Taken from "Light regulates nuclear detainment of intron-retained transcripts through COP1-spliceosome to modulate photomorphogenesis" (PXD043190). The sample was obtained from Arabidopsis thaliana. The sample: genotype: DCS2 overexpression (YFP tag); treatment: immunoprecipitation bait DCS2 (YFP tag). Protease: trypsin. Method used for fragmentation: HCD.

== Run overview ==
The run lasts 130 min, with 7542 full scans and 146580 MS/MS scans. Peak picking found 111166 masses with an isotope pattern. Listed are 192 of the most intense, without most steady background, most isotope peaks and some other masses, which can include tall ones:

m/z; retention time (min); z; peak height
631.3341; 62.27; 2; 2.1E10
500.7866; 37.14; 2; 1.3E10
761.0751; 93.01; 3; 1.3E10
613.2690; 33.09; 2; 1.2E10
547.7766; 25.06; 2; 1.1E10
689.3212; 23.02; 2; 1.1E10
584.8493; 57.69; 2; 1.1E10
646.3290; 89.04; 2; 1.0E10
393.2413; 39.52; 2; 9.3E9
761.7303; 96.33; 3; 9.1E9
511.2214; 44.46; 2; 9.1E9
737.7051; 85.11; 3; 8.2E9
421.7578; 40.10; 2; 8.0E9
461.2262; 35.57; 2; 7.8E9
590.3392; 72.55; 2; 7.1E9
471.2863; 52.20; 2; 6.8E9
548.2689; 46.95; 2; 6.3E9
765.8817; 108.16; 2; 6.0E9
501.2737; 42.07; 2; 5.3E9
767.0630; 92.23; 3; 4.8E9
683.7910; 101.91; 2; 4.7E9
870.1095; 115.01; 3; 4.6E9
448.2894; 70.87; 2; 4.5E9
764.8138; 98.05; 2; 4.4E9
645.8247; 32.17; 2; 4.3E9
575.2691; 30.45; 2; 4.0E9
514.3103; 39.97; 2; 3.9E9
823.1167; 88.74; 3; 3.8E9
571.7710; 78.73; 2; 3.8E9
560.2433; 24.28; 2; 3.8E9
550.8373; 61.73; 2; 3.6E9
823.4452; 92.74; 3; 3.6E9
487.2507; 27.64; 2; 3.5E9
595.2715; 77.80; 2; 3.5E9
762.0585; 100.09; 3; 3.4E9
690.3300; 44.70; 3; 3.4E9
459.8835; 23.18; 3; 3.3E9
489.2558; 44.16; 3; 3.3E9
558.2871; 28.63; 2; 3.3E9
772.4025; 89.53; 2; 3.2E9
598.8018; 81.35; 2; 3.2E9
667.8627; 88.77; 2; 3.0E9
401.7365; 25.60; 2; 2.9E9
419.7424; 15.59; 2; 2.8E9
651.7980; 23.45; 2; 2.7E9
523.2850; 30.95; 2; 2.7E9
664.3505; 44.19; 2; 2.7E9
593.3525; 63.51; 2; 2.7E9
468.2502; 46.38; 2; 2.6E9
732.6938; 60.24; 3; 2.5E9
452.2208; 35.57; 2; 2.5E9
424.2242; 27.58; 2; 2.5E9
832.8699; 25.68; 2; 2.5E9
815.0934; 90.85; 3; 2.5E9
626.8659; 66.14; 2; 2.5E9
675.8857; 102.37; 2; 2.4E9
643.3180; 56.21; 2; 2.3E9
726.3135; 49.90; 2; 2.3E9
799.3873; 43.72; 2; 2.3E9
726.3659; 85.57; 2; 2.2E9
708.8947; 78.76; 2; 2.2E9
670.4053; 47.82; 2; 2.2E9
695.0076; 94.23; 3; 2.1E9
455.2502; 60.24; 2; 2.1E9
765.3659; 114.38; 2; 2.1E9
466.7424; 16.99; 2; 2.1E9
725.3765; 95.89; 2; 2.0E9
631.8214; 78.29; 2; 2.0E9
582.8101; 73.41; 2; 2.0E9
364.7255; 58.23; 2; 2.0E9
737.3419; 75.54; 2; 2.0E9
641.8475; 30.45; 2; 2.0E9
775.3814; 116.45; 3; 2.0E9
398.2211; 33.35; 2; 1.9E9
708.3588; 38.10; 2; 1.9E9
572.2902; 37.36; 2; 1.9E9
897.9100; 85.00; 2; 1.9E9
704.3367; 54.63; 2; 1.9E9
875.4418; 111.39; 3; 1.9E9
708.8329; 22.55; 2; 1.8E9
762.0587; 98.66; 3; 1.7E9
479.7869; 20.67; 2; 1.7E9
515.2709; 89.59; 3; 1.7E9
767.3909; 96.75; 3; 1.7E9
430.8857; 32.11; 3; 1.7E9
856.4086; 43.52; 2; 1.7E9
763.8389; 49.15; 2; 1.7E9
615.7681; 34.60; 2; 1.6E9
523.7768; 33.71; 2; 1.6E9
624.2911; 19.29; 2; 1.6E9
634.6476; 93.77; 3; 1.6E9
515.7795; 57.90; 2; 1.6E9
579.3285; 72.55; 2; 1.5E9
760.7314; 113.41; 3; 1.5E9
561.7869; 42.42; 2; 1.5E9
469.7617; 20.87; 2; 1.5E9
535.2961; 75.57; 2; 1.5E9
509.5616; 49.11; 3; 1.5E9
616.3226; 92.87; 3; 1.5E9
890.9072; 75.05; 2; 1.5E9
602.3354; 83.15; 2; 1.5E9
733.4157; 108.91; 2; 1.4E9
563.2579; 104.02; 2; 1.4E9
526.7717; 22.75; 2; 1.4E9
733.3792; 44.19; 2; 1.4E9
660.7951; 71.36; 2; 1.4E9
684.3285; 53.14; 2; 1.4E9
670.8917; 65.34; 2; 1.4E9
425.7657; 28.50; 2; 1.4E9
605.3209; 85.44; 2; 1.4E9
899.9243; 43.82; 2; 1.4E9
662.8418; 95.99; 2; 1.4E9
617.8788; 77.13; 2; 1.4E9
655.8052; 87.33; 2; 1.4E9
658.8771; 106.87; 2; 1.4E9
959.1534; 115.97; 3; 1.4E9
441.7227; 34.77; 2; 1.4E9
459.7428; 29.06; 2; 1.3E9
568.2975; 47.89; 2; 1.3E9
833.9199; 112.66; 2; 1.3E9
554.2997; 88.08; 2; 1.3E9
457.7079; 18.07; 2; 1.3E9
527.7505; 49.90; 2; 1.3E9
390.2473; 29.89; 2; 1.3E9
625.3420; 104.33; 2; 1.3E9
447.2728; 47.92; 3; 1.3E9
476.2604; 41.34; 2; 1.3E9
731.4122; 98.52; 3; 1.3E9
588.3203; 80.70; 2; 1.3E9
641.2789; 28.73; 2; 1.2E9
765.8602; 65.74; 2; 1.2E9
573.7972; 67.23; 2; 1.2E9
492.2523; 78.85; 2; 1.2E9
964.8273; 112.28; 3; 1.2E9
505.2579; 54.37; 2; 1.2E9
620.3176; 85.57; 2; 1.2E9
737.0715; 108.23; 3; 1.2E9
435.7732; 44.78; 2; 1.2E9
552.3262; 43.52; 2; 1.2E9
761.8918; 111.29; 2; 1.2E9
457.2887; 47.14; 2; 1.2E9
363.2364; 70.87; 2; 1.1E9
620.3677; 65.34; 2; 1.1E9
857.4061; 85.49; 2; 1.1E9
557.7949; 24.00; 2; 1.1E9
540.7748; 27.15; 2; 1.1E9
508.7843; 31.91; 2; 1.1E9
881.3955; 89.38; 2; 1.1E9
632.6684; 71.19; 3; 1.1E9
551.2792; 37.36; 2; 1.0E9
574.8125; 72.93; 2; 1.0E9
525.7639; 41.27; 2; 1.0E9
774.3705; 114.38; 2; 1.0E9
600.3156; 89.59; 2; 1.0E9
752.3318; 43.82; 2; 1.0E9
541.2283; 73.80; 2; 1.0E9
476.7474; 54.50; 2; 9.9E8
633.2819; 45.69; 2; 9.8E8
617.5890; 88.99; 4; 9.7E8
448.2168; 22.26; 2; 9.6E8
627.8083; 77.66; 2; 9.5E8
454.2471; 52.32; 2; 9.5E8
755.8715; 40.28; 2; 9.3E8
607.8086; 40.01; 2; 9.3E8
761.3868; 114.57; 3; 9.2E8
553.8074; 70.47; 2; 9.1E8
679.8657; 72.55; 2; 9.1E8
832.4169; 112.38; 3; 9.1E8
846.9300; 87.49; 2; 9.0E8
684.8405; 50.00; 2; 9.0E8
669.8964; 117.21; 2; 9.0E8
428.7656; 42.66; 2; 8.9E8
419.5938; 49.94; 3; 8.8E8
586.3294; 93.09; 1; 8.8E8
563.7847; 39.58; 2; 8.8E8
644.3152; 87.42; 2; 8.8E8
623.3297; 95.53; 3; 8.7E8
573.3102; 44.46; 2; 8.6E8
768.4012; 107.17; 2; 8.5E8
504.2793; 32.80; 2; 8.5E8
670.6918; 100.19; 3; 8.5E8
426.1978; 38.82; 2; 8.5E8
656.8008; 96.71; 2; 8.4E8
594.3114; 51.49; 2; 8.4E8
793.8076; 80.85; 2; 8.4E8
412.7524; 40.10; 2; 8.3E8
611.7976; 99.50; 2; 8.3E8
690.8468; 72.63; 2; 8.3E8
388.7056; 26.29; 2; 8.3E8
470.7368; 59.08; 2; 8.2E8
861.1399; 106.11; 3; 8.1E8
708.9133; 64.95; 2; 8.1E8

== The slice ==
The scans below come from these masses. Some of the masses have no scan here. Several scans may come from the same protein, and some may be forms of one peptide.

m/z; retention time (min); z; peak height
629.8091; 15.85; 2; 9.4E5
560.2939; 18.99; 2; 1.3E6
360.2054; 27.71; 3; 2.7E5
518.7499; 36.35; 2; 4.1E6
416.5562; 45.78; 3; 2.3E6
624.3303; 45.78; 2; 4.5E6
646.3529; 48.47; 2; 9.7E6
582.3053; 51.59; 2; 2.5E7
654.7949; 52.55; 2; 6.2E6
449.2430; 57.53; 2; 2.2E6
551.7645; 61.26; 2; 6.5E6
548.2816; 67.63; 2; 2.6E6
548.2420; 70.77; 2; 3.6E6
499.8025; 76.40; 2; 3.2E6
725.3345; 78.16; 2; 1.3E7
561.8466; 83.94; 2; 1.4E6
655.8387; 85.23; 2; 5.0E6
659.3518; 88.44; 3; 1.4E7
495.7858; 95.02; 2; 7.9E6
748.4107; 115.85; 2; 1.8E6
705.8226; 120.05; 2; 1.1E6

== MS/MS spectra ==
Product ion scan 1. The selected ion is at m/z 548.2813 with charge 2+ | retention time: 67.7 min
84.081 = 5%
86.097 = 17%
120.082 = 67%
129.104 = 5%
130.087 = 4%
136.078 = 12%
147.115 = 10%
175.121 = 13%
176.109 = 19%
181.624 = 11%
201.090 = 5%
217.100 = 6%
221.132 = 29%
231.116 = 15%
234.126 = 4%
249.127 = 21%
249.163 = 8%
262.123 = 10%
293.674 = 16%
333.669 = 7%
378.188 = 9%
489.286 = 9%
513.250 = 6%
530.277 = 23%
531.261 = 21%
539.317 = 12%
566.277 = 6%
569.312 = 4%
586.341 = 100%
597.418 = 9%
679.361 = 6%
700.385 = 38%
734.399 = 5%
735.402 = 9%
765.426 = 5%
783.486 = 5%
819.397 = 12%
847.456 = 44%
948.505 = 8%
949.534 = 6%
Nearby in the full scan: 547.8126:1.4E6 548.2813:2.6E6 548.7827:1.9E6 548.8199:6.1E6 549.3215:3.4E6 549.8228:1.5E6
Best hit: FTFNPSGGLR (0.99)
Fragment matches:
  175.121 y1 +R
  489.286 y5
  586.341 y6 +P
  293.674 y6²⁺
  700.385 y7 +N
  847.456 y8 +F
  948.505 y9 +T
  249.127 b2 +FT
  569.312 y6-NH3
  231.116 b2-H2O
  378.188 b3-H2O
  221.132 a2
  234.126 int. FN-CO
  262.123 int. FN
  86.097 immonium L/I
  120.082 immonium F

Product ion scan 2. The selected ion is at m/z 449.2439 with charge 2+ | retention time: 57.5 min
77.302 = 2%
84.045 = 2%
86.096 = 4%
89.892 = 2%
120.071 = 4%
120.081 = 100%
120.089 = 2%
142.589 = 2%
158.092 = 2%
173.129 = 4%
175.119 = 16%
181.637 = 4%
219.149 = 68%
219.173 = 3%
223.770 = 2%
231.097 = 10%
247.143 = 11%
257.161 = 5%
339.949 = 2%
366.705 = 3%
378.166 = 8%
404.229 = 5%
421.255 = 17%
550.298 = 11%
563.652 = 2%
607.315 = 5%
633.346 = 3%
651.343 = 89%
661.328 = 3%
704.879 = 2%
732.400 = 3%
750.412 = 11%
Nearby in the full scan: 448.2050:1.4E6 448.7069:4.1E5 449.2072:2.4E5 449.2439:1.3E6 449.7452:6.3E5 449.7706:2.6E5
Best hit: FVTEFVR (0.99)
Fragment matches:
  175.119 y1 +R
  421.255 y3 +FV
  550.298 y4 +E
  651.343 y5 +T
  750.412 y6 +V
  247.143 b2 +FV
  158.092 y1-NH3
  257.161 y2-NH3
  404.229 y3-NH3
  732.400 y6-H2O
  366.705 y6-H2O²⁺
  219.149 a2
  231.097 int. TE
  378.166 int. TEF
  84.045 immonium E-H2O
  120.081 immonium F

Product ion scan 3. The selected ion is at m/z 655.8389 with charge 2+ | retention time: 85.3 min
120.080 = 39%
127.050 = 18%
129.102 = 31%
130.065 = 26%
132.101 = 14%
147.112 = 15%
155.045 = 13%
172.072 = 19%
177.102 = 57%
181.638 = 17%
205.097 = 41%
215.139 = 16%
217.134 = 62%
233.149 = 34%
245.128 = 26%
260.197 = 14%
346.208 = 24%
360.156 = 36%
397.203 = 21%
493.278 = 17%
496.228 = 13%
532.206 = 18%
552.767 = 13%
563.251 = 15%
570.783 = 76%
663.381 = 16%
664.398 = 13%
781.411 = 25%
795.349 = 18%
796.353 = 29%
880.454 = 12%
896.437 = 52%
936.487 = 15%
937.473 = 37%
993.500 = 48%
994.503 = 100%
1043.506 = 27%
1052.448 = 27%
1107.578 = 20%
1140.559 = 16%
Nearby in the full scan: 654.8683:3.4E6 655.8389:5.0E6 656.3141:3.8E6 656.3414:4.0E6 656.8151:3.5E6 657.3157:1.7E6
Best hit: GFLGGSEGLFAQK (0.99)
Fragment matches:
  147.112 y1 +K
  346.208 y3 +AQ
  493.278 y4 +F
  663.381 y6 +GL
  936.487 y9 +GSE
  993.500 y10 +G
  205.097 b2 +GF
  129.102 y1-H2O
  177.102 a2
  120.080 immonium F

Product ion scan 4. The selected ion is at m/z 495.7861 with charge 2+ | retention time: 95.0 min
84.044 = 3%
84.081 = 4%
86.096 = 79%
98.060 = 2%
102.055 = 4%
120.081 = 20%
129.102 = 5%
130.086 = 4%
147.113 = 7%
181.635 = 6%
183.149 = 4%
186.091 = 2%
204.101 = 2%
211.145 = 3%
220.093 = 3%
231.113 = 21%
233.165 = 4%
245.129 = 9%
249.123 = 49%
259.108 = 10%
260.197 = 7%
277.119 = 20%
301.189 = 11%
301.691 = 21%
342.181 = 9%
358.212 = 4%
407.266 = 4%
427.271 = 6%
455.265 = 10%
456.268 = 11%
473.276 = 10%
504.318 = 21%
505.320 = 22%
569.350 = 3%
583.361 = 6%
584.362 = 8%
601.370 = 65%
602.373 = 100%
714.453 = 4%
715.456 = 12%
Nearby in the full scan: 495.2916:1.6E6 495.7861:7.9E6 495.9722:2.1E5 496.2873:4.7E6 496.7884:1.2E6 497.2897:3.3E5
Best hit: EFLPPFIK (0.99)
Fragment matches:
  147.113 y1 +K
  260.197 y2 +I
  407.266 y3 +F
  504.318 y4 +P
  601.370 y5 +P
  301.189 y5²⁺
  714.453 y6 +L
  277.119 b2 +EF
  129.102 y1-H2O
  130.086 y1-NH3
  259.108 b2-H2O
  102.055 a1
  249.123 a2
  183.149 int. LP-CO
  211.145 int. LP
  245.129 int. PF
  342.181 int. PPF
  358.212 int. FLP
  455.265 int. FLPP
  84.044 immonium E-H2O
  84.081 immonium K-NH3
  86.096 immonium L/I
  120.081 immonium F

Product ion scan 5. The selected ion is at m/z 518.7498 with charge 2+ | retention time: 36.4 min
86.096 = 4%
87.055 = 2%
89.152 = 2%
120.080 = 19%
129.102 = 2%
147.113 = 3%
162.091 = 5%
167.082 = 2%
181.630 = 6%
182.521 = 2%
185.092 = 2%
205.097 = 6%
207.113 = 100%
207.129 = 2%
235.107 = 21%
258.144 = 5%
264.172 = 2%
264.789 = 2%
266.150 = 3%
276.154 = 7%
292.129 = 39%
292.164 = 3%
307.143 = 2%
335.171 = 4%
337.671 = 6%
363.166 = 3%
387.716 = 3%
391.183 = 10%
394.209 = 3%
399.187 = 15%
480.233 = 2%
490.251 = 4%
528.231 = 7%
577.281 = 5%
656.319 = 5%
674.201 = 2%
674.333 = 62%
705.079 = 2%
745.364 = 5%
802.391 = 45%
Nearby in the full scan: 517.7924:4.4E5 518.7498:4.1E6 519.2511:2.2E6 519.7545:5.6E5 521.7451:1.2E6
Best hit: SFGAPSVDEK (0.99)
Fragment matches:
  147.113 y1 +K
  276.154 y2 +E
  391.183 y3 +D
  490.251 y4 +V
  577.281 y5 +S
  674.333 y6 +P
  337.671 y6²⁺
  745.364 y7 +A
  802.391 y8 +G
  235.107 b2 +SF
  292.129 b3 +G
  363.166 b4 +A
  129.102 y1-H2O
  258.144 y2-H2O
  656.319 y6-H2O
  207.113 a2
  335.171 a4
  167.082 int. PS-H2O
  185.092 int. PS
  205.097 int. FG
  399.187 int. PSVD
  528.231 int. PSVDE
  120.080 immonium F

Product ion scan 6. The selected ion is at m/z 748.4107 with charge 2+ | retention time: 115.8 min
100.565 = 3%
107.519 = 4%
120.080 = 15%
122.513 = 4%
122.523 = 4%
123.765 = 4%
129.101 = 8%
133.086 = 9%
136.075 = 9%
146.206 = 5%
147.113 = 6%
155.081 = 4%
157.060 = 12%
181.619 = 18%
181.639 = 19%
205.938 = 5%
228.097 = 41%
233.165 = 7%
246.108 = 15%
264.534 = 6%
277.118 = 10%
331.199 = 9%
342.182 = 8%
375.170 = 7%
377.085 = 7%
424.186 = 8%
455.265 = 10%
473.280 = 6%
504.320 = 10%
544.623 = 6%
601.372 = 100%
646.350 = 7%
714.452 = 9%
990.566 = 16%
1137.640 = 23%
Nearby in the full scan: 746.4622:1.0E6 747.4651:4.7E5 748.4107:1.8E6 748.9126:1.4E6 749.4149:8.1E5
Relative to scan 4, this peptide measures about 505.25 Da heavier. Shared peaks include that scan's y1, y4, y5 and y6.
Best hit: SSALFEFLPPFIK (0.99)
Fragment matches:
  147.113 y1 +K
  504.320 y4 +PFI
  601.372 y5 +P
  714.452 y6 +L
  990.566 y8 +EF
  1137.640 y9 +F
  246.108 b3 +SSA
  129.101 y1-H2O
  157.060 b2-H2O
  228.097 b3-H2O
  277.118 int. FE
  342.182 int. PPF
  424.186 int. FEF
  455.265 int. FLPP
  120.080 immonium F

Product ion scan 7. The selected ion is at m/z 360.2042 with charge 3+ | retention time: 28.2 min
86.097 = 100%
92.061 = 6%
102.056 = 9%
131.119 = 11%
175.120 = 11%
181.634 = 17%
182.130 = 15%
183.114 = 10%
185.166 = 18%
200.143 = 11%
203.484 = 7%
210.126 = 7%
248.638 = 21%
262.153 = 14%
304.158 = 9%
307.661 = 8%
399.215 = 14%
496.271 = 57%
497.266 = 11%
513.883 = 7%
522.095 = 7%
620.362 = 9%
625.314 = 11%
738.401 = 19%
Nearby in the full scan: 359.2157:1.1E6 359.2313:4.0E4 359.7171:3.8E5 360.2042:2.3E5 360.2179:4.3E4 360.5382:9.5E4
Best hit: IQVLEPHSR (0.99)
Fragment matches:
  175.120 y1 +R
  262.153 y2 +S
  399.215 y3 +H
  496.271 y4 +P
  248.638 y4²⁺
  625.314 y5 +E
  738.401 y6 +L
  304.158 y5-H2O²⁺
  86.097 immonium L/I
  102.056 immonium E

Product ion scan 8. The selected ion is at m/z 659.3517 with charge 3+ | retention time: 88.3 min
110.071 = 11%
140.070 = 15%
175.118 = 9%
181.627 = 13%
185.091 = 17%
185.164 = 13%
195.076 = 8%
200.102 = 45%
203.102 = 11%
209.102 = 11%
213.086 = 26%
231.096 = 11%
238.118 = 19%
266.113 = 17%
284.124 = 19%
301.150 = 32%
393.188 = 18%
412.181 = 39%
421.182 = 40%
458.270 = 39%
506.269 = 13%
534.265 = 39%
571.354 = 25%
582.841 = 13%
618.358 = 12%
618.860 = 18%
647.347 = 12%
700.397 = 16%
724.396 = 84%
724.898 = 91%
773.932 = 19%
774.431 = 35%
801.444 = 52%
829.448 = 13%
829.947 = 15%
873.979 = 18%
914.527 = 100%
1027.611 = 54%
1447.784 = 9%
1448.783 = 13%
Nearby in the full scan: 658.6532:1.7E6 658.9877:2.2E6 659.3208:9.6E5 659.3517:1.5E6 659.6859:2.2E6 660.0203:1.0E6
Best hit: ETAQVPDAHIITELPSVR (0.99)
Fragment matches:
  175.118 y1 +R
  458.270 y4 +PSV
  571.354 y5 +L
  700.397 y6 +E
  801.444 y7 +T
  914.527 y8 +I
  1027.611 y9 +I
  582.841 y10²⁺ +H
  618.358 y11²⁺ +A
  1447.784 y13 +PD
  724.396 y13²⁺
  773.932 y14²⁺ +V
  231.096 b2 +ET
  829.448 y15-NH3²⁺
  213.086 b2-H2O
  284.124 b3-H2O
  412.181 b4-H2O
  203.102 a2
  185.091 int. PS
  200.102 int. AQ
  209.102 int. AH
  301.150 int. TAQ
  421.182 int. PDAH
  534.265 int. PDAHI
  647.347 int. PDAHII
  110.071 immonium H
  618.860 y11²⁺ iso1
  724.898 y13²⁺ iso1
  774.431 y14²⁺ iso1
  829.947 y15-NH3²⁺ iso1
  1448.783 y13 iso1

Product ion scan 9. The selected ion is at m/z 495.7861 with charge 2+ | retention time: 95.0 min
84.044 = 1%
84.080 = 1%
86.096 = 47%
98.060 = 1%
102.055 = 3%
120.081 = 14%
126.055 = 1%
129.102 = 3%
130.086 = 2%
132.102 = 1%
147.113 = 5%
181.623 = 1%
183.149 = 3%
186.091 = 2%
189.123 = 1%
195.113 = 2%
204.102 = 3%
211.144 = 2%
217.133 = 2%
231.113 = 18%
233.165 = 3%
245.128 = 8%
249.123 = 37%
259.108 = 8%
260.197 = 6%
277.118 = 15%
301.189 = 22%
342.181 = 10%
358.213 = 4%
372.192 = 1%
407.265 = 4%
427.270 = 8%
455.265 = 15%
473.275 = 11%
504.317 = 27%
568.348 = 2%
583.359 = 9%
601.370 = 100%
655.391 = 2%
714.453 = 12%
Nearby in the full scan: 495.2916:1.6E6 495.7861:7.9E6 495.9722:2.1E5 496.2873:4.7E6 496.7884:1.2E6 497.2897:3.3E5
The same precursor as scan 4 and at about the same time. Shared peaks include scan 4's b2, y1, y2, y3, y4, y5, y5²⁺ and y6.
Best hit: EFLPPFIK (0.99)
Fragment matches:
  147.113 y1 +K
  260.197 y2 +I
  407.265 y3 +F
  504.317 y4 +P
  601.370 y5 +P
  301.189 y5²⁺
  714.453 y6 +L
  277.118 b2 +EF
  129.102 y1-H2O
  130.086 y1-NH3
  259.108 b2-H2O
  372.192 b3-H2O
  102.055 a1
  249.123 a2
  183.149 int. LP-CO
  195.113 int. PP
  211.144 int. LP
  217.133 int. PF-CO
  245.128 int. PF
  342.181 int. PPF
  358.213 int. FLP
  455.265 int. FLPP
  84.044 immonium E-H2O
  84.080 immonium K-NH3
  86.096 immonium L/I
  120.081 immonium F

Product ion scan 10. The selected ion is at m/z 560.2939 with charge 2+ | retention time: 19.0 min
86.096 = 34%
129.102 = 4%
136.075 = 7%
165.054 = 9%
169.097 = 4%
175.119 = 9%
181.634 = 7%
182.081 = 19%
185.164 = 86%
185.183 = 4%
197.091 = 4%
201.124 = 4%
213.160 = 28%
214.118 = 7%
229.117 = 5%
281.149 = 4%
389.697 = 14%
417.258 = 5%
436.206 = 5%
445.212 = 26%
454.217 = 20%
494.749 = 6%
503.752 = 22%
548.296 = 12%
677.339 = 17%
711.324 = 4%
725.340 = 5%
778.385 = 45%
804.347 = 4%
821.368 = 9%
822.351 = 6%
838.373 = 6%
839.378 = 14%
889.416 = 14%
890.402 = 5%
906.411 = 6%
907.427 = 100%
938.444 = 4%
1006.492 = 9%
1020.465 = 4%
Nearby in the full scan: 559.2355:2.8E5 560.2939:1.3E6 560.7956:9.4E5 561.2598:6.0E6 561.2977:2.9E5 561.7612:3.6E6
Best hit: LVETEMNKR (0.99)
Fragment matches:
  175.119 y1 +R
  417.258 y3 +NK
  548.296 y4 +M
  677.339 y5 +E
  778.385 y6 +T
  389.697 y6²⁺
  907.427 y7 +E
  454.217 y7²⁺
  1006.492 y8 +V
  503.752 y8²⁺
  213.160 b2 +LV
  889.416 y7-H2O
  890.402 y7-NH3
  445.212 y7-H2O²⁺
  494.749 y8-H2O²⁺
  185.164 a2
  201.124 int. VE-CO
  229.117 int. VE
  86.096 immonium L/I

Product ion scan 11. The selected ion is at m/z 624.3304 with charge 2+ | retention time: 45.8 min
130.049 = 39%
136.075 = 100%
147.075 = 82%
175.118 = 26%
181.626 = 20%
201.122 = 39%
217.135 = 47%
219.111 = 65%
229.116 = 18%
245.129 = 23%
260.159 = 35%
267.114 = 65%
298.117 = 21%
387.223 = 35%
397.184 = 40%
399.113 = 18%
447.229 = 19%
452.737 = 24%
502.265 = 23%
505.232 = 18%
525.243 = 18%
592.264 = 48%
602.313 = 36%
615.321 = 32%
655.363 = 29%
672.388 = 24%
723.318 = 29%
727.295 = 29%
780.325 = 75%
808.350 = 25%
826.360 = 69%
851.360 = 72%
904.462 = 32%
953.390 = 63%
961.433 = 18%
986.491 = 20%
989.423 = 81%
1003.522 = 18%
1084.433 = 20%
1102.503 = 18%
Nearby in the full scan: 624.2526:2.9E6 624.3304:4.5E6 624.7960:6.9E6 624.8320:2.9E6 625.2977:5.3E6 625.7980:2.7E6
Best hit: MLTETPFRPR (0.90)
Fragment matches:
  175.118 y1 +R
  672.388 y5
  387.223 y6²⁺ +T
  1003.522 y8 +TE
  502.265 y8²⁺
  245.129 b2 +ML
  655.363 y5-NH3
  986.491 y8-NH3
  217.135 a2
  615.321 precursor-H2O²⁺

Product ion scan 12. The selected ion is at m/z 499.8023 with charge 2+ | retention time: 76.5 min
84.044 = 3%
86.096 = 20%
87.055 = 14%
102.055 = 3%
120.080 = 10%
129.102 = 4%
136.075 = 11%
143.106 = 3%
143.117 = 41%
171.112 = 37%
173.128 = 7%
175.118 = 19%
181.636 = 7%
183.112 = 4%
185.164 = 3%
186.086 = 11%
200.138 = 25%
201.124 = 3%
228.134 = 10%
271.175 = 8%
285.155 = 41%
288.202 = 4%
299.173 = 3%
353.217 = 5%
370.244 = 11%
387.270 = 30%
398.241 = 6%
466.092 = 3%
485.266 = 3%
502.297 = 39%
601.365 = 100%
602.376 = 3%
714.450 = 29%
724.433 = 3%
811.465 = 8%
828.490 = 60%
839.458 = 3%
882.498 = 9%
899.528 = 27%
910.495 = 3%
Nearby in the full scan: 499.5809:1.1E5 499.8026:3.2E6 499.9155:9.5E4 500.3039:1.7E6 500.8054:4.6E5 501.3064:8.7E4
Best hit: VANIVDVLR (0.99)
Fragment matches:
  175.118 y1 +R
  288.202 y2 +L
  387.270 y3 +V
  502.297 y4 +D
  601.365 y5 +V
  714.450 y6 +I
  828.490 y7 +N
  899.528 y8 +A
  171.112 b2 +VA
  285.155 b3 +N
  398.241 b4 +I
  271.175 y2-NH3
  370.244 y3-NH3
  485.266 y4-NH3
  811.465 y7-NH3
  882.498 y8-NH3
  143.117 a2
  186.086 int. AN
  200.138 int. NI-CO
  228.134 int. NI
  299.173 int. ANI
  86.096 immonium L/I
  87.055 immonium N

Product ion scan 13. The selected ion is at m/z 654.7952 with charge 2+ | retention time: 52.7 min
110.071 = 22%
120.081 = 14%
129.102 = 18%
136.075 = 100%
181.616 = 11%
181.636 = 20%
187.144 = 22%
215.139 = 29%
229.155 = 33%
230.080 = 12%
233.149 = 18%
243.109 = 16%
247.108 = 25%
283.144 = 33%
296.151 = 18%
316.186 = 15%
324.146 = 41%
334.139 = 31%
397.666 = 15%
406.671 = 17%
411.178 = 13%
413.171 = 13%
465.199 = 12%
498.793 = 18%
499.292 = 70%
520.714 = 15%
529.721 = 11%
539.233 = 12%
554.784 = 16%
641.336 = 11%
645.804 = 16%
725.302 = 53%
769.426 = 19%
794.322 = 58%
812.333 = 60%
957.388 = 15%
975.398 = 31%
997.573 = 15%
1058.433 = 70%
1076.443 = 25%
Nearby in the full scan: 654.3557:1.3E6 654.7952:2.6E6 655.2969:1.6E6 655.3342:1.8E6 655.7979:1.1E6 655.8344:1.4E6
Best hit: HWSQDASYTLT (0.99)
Fragment matches:
  233.149 y2 +LT
  324.146 b2 +HW
  411.178 b3 +S
  539.233 b4 +Q
  725.302 b6 +DA
  812.333 b7 +S
  406.671 b7²⁺
  975.398 b8 +Y
  1076.443 b9 +T
  215.139 y2-H2O
  316.186 y3-H2O
  794.322 b7-H2O
  397.666 b7-H2O²⁺
  957.388 b8-H2O
  1058.433 b9-H2O
  529.721 b9-H2O²⁺
  296.151 a2
  110.071 immonium H
  136.075 immonium Y

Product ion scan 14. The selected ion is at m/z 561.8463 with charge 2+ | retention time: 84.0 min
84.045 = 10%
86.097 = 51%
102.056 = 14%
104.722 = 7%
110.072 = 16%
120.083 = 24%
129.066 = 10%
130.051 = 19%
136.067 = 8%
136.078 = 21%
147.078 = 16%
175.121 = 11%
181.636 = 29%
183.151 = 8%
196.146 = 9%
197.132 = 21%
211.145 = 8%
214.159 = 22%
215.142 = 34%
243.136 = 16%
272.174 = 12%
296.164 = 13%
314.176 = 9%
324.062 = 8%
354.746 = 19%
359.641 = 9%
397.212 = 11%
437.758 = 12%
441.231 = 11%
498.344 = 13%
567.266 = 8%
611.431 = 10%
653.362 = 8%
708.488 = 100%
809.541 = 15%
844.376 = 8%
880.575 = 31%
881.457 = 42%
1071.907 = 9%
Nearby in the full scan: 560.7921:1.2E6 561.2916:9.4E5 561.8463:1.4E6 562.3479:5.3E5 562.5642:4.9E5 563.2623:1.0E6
Best hit: EIATPILIPR (0.99)
Fragment matches:
  175.121 y1 +R
  272.174 y2 +P
  498.344 y4 +LI
  611.431 y5 +I
  708.488 y6 +P
  354.746 y6²⁺
  809.541 y7 +T
  880.575 y8 +A
  243.136 b2 +EI
  314.176 b3 +A
  296.164 b3-H2O
  397.212 b4-H2O
  102.056 a1
  215.142 a2
  183.151 int. PI-CO
  211.145 int. PI
  84.045 immonium E-H2O
  86.097 immonium L/I

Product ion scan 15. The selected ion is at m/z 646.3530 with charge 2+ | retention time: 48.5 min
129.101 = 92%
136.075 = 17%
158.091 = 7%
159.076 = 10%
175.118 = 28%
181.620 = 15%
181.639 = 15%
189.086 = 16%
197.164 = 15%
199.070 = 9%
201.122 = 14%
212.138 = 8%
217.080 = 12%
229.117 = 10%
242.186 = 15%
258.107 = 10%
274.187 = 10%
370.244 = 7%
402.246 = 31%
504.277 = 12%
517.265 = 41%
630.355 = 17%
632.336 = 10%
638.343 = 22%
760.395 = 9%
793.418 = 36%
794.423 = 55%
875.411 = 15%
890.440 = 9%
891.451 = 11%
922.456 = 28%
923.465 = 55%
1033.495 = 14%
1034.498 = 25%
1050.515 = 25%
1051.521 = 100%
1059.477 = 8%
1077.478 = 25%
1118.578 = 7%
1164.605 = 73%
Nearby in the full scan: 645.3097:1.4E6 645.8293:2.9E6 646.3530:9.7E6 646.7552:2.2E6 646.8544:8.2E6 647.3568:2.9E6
Best hit: KLQEYLDQVR (0.99)
Fragment matches:
  175.118 y1 +R
  274.187 y2 +V
  402.246 y3 +Q
  517.265 y4 +D
  630.355 y5 +L
  793.418 y6 +Y
  922.456 y7 +E
  1050.515 y8 +Q
  242.186 b2 +KL
  370.244 b3 +Q
  158.091 y1-NH3
  1033.495 y8-NH3
  136.075 immonium Y

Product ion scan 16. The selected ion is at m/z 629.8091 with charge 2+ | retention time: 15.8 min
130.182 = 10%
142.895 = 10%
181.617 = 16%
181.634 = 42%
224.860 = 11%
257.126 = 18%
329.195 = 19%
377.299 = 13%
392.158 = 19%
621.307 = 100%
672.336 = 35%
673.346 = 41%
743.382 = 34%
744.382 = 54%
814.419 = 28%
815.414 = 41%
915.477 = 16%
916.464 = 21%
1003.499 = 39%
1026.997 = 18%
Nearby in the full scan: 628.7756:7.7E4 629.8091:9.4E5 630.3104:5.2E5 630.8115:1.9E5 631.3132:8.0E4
Best hit: QGASTAAGNATPGR (0.90)
Fragment matches:
  329.195 y3 +PGR
  743.382 y8
  814.419 y9 +A
  915.477 y10 +T
  257.126 b3 +QGA

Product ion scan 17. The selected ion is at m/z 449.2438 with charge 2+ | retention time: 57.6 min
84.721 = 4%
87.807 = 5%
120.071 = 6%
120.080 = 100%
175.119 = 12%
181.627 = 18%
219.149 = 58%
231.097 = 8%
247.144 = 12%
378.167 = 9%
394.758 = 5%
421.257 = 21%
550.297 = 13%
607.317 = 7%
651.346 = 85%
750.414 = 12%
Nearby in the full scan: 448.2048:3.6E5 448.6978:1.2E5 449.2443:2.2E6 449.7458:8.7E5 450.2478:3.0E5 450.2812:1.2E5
Same precursor as scan 2 and at about the same time. Shared peaks include that scan's b2, y1, y3, y4, y5 and y6.
Best hit: FVTEFVR (0.99)
Fragment matches:
  175.119 y1 +R
  421.257 y3 +FV
  550.297 y4 +E
  651.346 y5 +T
  750.414 y6 +V
  247.144 b2 +FV
  219.149 a2
  231.097 int. TE
  378.167 int. TEF
  120.080 immonium F

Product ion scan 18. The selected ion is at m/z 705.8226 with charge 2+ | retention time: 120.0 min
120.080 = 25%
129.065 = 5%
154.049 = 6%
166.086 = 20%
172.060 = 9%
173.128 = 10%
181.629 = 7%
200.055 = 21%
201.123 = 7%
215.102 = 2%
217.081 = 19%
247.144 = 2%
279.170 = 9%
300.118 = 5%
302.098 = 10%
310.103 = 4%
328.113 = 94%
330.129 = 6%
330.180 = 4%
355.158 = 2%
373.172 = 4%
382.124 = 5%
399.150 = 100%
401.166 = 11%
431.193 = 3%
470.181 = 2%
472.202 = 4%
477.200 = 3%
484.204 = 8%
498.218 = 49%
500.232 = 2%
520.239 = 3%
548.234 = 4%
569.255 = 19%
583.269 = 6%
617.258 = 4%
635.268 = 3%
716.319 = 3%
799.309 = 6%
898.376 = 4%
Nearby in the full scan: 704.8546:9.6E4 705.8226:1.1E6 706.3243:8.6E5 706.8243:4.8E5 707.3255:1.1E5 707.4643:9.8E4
Best hit: unidentified

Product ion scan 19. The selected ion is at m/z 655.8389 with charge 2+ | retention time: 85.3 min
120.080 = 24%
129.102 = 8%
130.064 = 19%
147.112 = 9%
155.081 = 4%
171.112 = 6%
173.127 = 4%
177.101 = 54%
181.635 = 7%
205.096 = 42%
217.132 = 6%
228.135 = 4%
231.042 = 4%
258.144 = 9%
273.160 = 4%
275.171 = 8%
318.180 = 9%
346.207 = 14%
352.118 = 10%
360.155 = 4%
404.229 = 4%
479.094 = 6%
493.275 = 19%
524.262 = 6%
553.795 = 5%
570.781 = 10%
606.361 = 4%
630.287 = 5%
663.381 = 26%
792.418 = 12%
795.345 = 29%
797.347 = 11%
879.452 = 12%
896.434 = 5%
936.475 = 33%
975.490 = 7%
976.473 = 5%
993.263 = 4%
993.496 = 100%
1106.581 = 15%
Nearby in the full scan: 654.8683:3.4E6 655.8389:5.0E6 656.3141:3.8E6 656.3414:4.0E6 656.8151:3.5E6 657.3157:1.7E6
Same precursor as scan 3 and at about the same time. The peaks in common include that scan's b2, y1, y3, y4, y6, y9 and y10.
Best hit: GFLGGSEGLFAQK (0.99)
Fragment matches:
  147.112 y1 +K
  275.171 y2 +Q
  346.207 y3 +A
  493.275 y4 +F
  606.361 y5 +L
  663.381 y6 +G
  792.418 y7 +E
  879.452 y8 +S
  936.475 y9 +G
  993.496 y10 +G
  1106.581 y11 +L
  553.795 y11²⁺
  205.096 b2 +GF
  318.180 b3 +L
  129.102 y1-H2O
  258.144 y2-NH3
  975.490 y10-H2O
  976.473 y10-NH3
  630.287 b7-H2O
  177.101 a2
  171.112 int. LG
  228.135 int. LGG
  120.080 immonium F

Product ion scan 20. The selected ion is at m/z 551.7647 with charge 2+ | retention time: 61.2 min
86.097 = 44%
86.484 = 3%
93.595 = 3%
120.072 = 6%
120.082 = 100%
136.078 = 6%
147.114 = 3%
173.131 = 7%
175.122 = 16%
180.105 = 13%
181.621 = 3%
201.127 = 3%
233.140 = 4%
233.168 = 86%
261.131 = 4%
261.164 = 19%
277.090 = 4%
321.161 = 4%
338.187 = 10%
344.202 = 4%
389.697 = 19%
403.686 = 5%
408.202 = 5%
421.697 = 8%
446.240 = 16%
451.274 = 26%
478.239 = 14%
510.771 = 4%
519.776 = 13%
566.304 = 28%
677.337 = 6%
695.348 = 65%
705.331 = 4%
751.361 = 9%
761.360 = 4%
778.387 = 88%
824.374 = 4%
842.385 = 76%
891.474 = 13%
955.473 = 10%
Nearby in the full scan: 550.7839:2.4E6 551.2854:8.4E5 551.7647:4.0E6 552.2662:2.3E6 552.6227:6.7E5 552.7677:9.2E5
Best hit: FLM(+15.99)EDLYR (0.99)
Fragment matches:
  175.122 y1 +R
  338.187 y2 +Y
  451.274 y3 +L
  566.304 y4 +D
  695.348 y5 +E
  842.385 y6 +M(+15.99)
  421.697 y6²⁺
  955.473 y7 +L
  478.239 y7²⁺
  261.164 b2 +FL
  408.202 b3 +M(+15.99)
  321.161 y2-NH3
  677.337 y5-H2O
  778.387 y6-CH4SO
  824.374 y6-H2O
  389.697 y6-CH4SO²⁺
  891.474 y7-CH4SO
  446.240 y7-CH4SO²⁺
  344.202 b3-CH4SO
  233.168 a2
  519.776 precursor-CH4SO²⁺
  261.131 int. LM(+15.99)
  277.090 int. M(+15.99)E
  86.097 immonium L/I
  120.082 immonium F
  136.078 immonium Y

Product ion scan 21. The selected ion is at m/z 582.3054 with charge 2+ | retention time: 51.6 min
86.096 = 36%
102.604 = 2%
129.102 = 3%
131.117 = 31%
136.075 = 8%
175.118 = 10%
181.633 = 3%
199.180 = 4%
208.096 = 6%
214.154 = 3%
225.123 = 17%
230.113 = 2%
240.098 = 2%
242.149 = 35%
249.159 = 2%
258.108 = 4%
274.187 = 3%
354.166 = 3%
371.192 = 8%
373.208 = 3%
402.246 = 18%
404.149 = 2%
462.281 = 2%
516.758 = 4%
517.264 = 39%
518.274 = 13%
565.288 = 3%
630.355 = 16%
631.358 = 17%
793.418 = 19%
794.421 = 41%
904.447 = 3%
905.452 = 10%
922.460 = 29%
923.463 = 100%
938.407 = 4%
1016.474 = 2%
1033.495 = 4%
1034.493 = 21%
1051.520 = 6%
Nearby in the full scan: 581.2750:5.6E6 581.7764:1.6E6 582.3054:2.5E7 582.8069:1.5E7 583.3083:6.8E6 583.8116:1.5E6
Relative to scan 15, the neutral mass is about 128.10 Da lighter. Recurring here: that scan's y1, y2, y3, y5, y6 and y7. Shifted by that mass: scan 15's b3 to 242.149 (b2 here).
Best hit: LQEYLDQVR (0.99)
Fragment matches:
  175.118 y1 +R
  274.187 y2 +V
  402.246 y3 +Q
  630.355 y5 +LD
  793.418 y6 +Y
  922.460 y7 +E
  242.149 b2 +LQ
  371.192 b3 +E
  904.447 y7-H2O
  1033.495 y8-NH3
  516.758 y8-H2O²⁺
  225.123 b2-NH3
  354.166 b3-NH3
  214.154 a2
  230.113 int. QE-CO
  240.098 int. QE-H2O
  258.108 int. QE
  86.096 immonium L/I
  136.075 immonium Y

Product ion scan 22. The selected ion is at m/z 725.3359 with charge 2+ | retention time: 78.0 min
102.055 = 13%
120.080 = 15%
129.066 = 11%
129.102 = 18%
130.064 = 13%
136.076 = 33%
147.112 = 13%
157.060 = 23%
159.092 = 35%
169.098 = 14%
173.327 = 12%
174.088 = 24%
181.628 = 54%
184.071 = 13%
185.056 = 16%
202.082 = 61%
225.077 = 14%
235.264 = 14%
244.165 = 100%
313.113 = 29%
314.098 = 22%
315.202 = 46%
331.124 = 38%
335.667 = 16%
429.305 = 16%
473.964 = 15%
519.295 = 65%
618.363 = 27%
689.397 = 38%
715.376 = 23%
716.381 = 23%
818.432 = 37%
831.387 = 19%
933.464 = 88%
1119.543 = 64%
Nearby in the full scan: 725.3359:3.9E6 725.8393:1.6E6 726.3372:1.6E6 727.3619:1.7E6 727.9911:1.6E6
Best hit: NSEWDEAVGFAPK (0.99)
Fragment matches:
  147.112 y1 +K
  244.165 y2 +P
  315.202 y3 +A
  519.295 y5 +GF
  618.363 y6 +V
  689.397 y7 +A
  818.432 y8 +E
  933.464 y9 +D
  1119.543 y10 +W
  202.082 b2 +NS
  331.124 b3 +E
  129.102 y1-H2O
  184.071 b2-H2O
  185.056 b2-NH3
  313.113 b3-H2O
  314.098 b3-NH3
  174.088 a2
  169.098 int. AP
  102.055 immonium E
  120.080 immonium F
  159.092 immonium W

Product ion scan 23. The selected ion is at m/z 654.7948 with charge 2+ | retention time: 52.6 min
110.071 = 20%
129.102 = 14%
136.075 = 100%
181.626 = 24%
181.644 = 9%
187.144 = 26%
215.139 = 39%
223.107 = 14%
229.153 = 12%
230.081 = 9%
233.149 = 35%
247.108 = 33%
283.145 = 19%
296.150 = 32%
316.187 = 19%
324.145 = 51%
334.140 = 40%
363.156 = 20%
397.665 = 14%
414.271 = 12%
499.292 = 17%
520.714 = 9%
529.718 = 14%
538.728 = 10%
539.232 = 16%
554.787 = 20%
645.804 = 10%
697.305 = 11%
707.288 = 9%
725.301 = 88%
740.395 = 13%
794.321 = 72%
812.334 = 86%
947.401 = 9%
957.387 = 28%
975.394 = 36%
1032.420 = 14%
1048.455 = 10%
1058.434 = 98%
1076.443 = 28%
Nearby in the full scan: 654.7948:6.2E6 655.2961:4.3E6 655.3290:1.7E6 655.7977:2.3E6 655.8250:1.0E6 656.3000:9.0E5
Same precursor as scan 13 and at about the same time. Shared peaks include that scan's b2, b4, b6, b7, b8, b9 and y2.
Best hit: HWSQDASYTLT (0.99)
Fragment matches:
  233.149 y2 +LT
  324.145 b2 +HW
  539.232 b4 +SQ
  725.301 b6 +DA
  363.156 b6²⁺
  812.334 b7 +S
  975.394 b8 +Y
  1076.443 b9 +T
  538.728 b9²⁺
  215.139 y2-H2O
  316.187 y3-H2O
  707.288 b6-H2O
  794.321 b7-H2O
  397.665 b7-H2O²⁺
  957.387 b8-H2O
  1058.434 b9-H2O
  529.718 b9-H2O²⁺
  296.150 a2
  697.305 a6
  947.401 a8
  1048.455 a9
  110.071 immonium H
  136.075 immonium Y

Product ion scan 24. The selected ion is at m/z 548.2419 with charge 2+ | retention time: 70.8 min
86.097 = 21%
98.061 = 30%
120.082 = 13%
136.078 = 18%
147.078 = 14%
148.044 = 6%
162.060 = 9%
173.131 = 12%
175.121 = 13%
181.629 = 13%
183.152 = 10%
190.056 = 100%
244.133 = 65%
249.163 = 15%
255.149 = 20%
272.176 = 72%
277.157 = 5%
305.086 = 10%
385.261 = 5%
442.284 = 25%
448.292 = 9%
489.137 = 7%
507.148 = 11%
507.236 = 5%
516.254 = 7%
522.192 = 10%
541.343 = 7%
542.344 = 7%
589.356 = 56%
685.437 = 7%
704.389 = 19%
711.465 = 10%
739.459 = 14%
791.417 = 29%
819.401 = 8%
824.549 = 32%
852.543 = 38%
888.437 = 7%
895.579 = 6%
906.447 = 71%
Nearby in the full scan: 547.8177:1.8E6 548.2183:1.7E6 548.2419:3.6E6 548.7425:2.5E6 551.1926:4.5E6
Best hit: (+42.01)-M(+15.99)DSDFGIPR (0.99)
Fragment matches:
  175.121 y1 +R
  272.176 y2 +P
  385.261 y3 +I
  442.284 y4 +G
  589.356 y5 +F
  704.389 y6 +D
  791.417 y7 +S
  906.447 y8 +D
  190.056 b1 +(+42.01)-M(+15.99)
  305.086 b2 +D
  507.148 b4 +SD
  255.149 y2-NH3
  888.437 y8-H2O
  489.137 b4-H2O
  162.060 a1
  516.254 precursor-CH4SO²⁺
  86.097 immonium L/I
  120.082 immonium F

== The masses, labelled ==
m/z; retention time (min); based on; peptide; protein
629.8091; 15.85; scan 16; QGASTAAGNATPGR; SEC10b
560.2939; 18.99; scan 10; LVETEMNKR; PFP-ALPHA1 (or a close relative)
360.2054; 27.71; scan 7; IQVLEPHSR; NERD1
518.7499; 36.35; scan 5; SFGAPSVDEK; SEC10b (or a close relative)
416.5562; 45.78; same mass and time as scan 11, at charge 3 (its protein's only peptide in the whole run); MLTETPFRPR; COX VIIa-like protein (A0A5S9XUR7) (rests on one peptide)
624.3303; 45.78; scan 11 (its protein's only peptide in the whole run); MLTETPFRPR; COX VIIa-like protein (A0A5S9XUR7) (rests on one peptide)
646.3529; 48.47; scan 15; KLQEYLDQVR; PFP-ALPHA1 (or a close relative)
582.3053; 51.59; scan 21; LQEYLDQVR; PFP-ALPHA1 (or a close relative)
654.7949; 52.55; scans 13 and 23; HWSQDASYTLT; PFP-ALPHA1
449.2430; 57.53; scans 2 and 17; FVTEFVR; SEC10b
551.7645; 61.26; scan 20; FLM(+15.99)EDLYR; PFP-ALPHA1
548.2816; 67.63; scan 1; FTFNPSGGLR; SEC10b (or a close relative)
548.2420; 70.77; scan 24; (+42.01)-M(+15.99)DSDFGIPR; PFP-ALPHA1 (or a close relative)
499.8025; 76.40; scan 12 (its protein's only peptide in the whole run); VANIVDVLR; CLC-A (rests on one peptide)
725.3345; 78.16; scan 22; NSEWDEAVGFAPK; At4g24290
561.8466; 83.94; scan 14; EIATPILIPR; NERD1
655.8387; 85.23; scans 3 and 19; GFLGGSEGLFAQK; PFP-ALPHA1 (or a close relative)
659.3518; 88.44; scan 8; ETAQVPDAHIITELPSVR; PFP-ALPHA1
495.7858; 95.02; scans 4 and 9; EFLPPFIK; PFP-ALPHA1 (or a close relative)
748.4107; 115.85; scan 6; SSALFEFLPPFIK; PFP-ALPHA1 (or a close relative)
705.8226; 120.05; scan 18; no label; -

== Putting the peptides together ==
- Scans 1, 2, 5, 16 and 17: 4 peptides of Exocyst complex component SEC10b (SEC10b, X5JB51). These scans cover residues 231-244, 500-506, 738-747 and 761-770 of its 829 residues. 2 of the peptides could also come from a close relative.
- Scans 3, 4, 6, 8, 9, 10, 13, 15, 19, 20, 21, 23 and 24: 10 peptides of Pyrophosphate--fructose 6-phosphate 1-phosphotransferase subunit alpha 1 (PFP-ALPHA1, Q9SYP2). These scans cover residues 1-9, 71-88, 123-135, 363-375, 402-410, 492-502, 531-538 and 570-579 of its 614 residues. 7 of the peptides could also come from a close relative.
- Scans 7 and 14: 2 peptides of FG-GAP repeat-containing protein (NERD1, F4J381). These scans cover residues 73-81 and 510-519 of its 698 residues.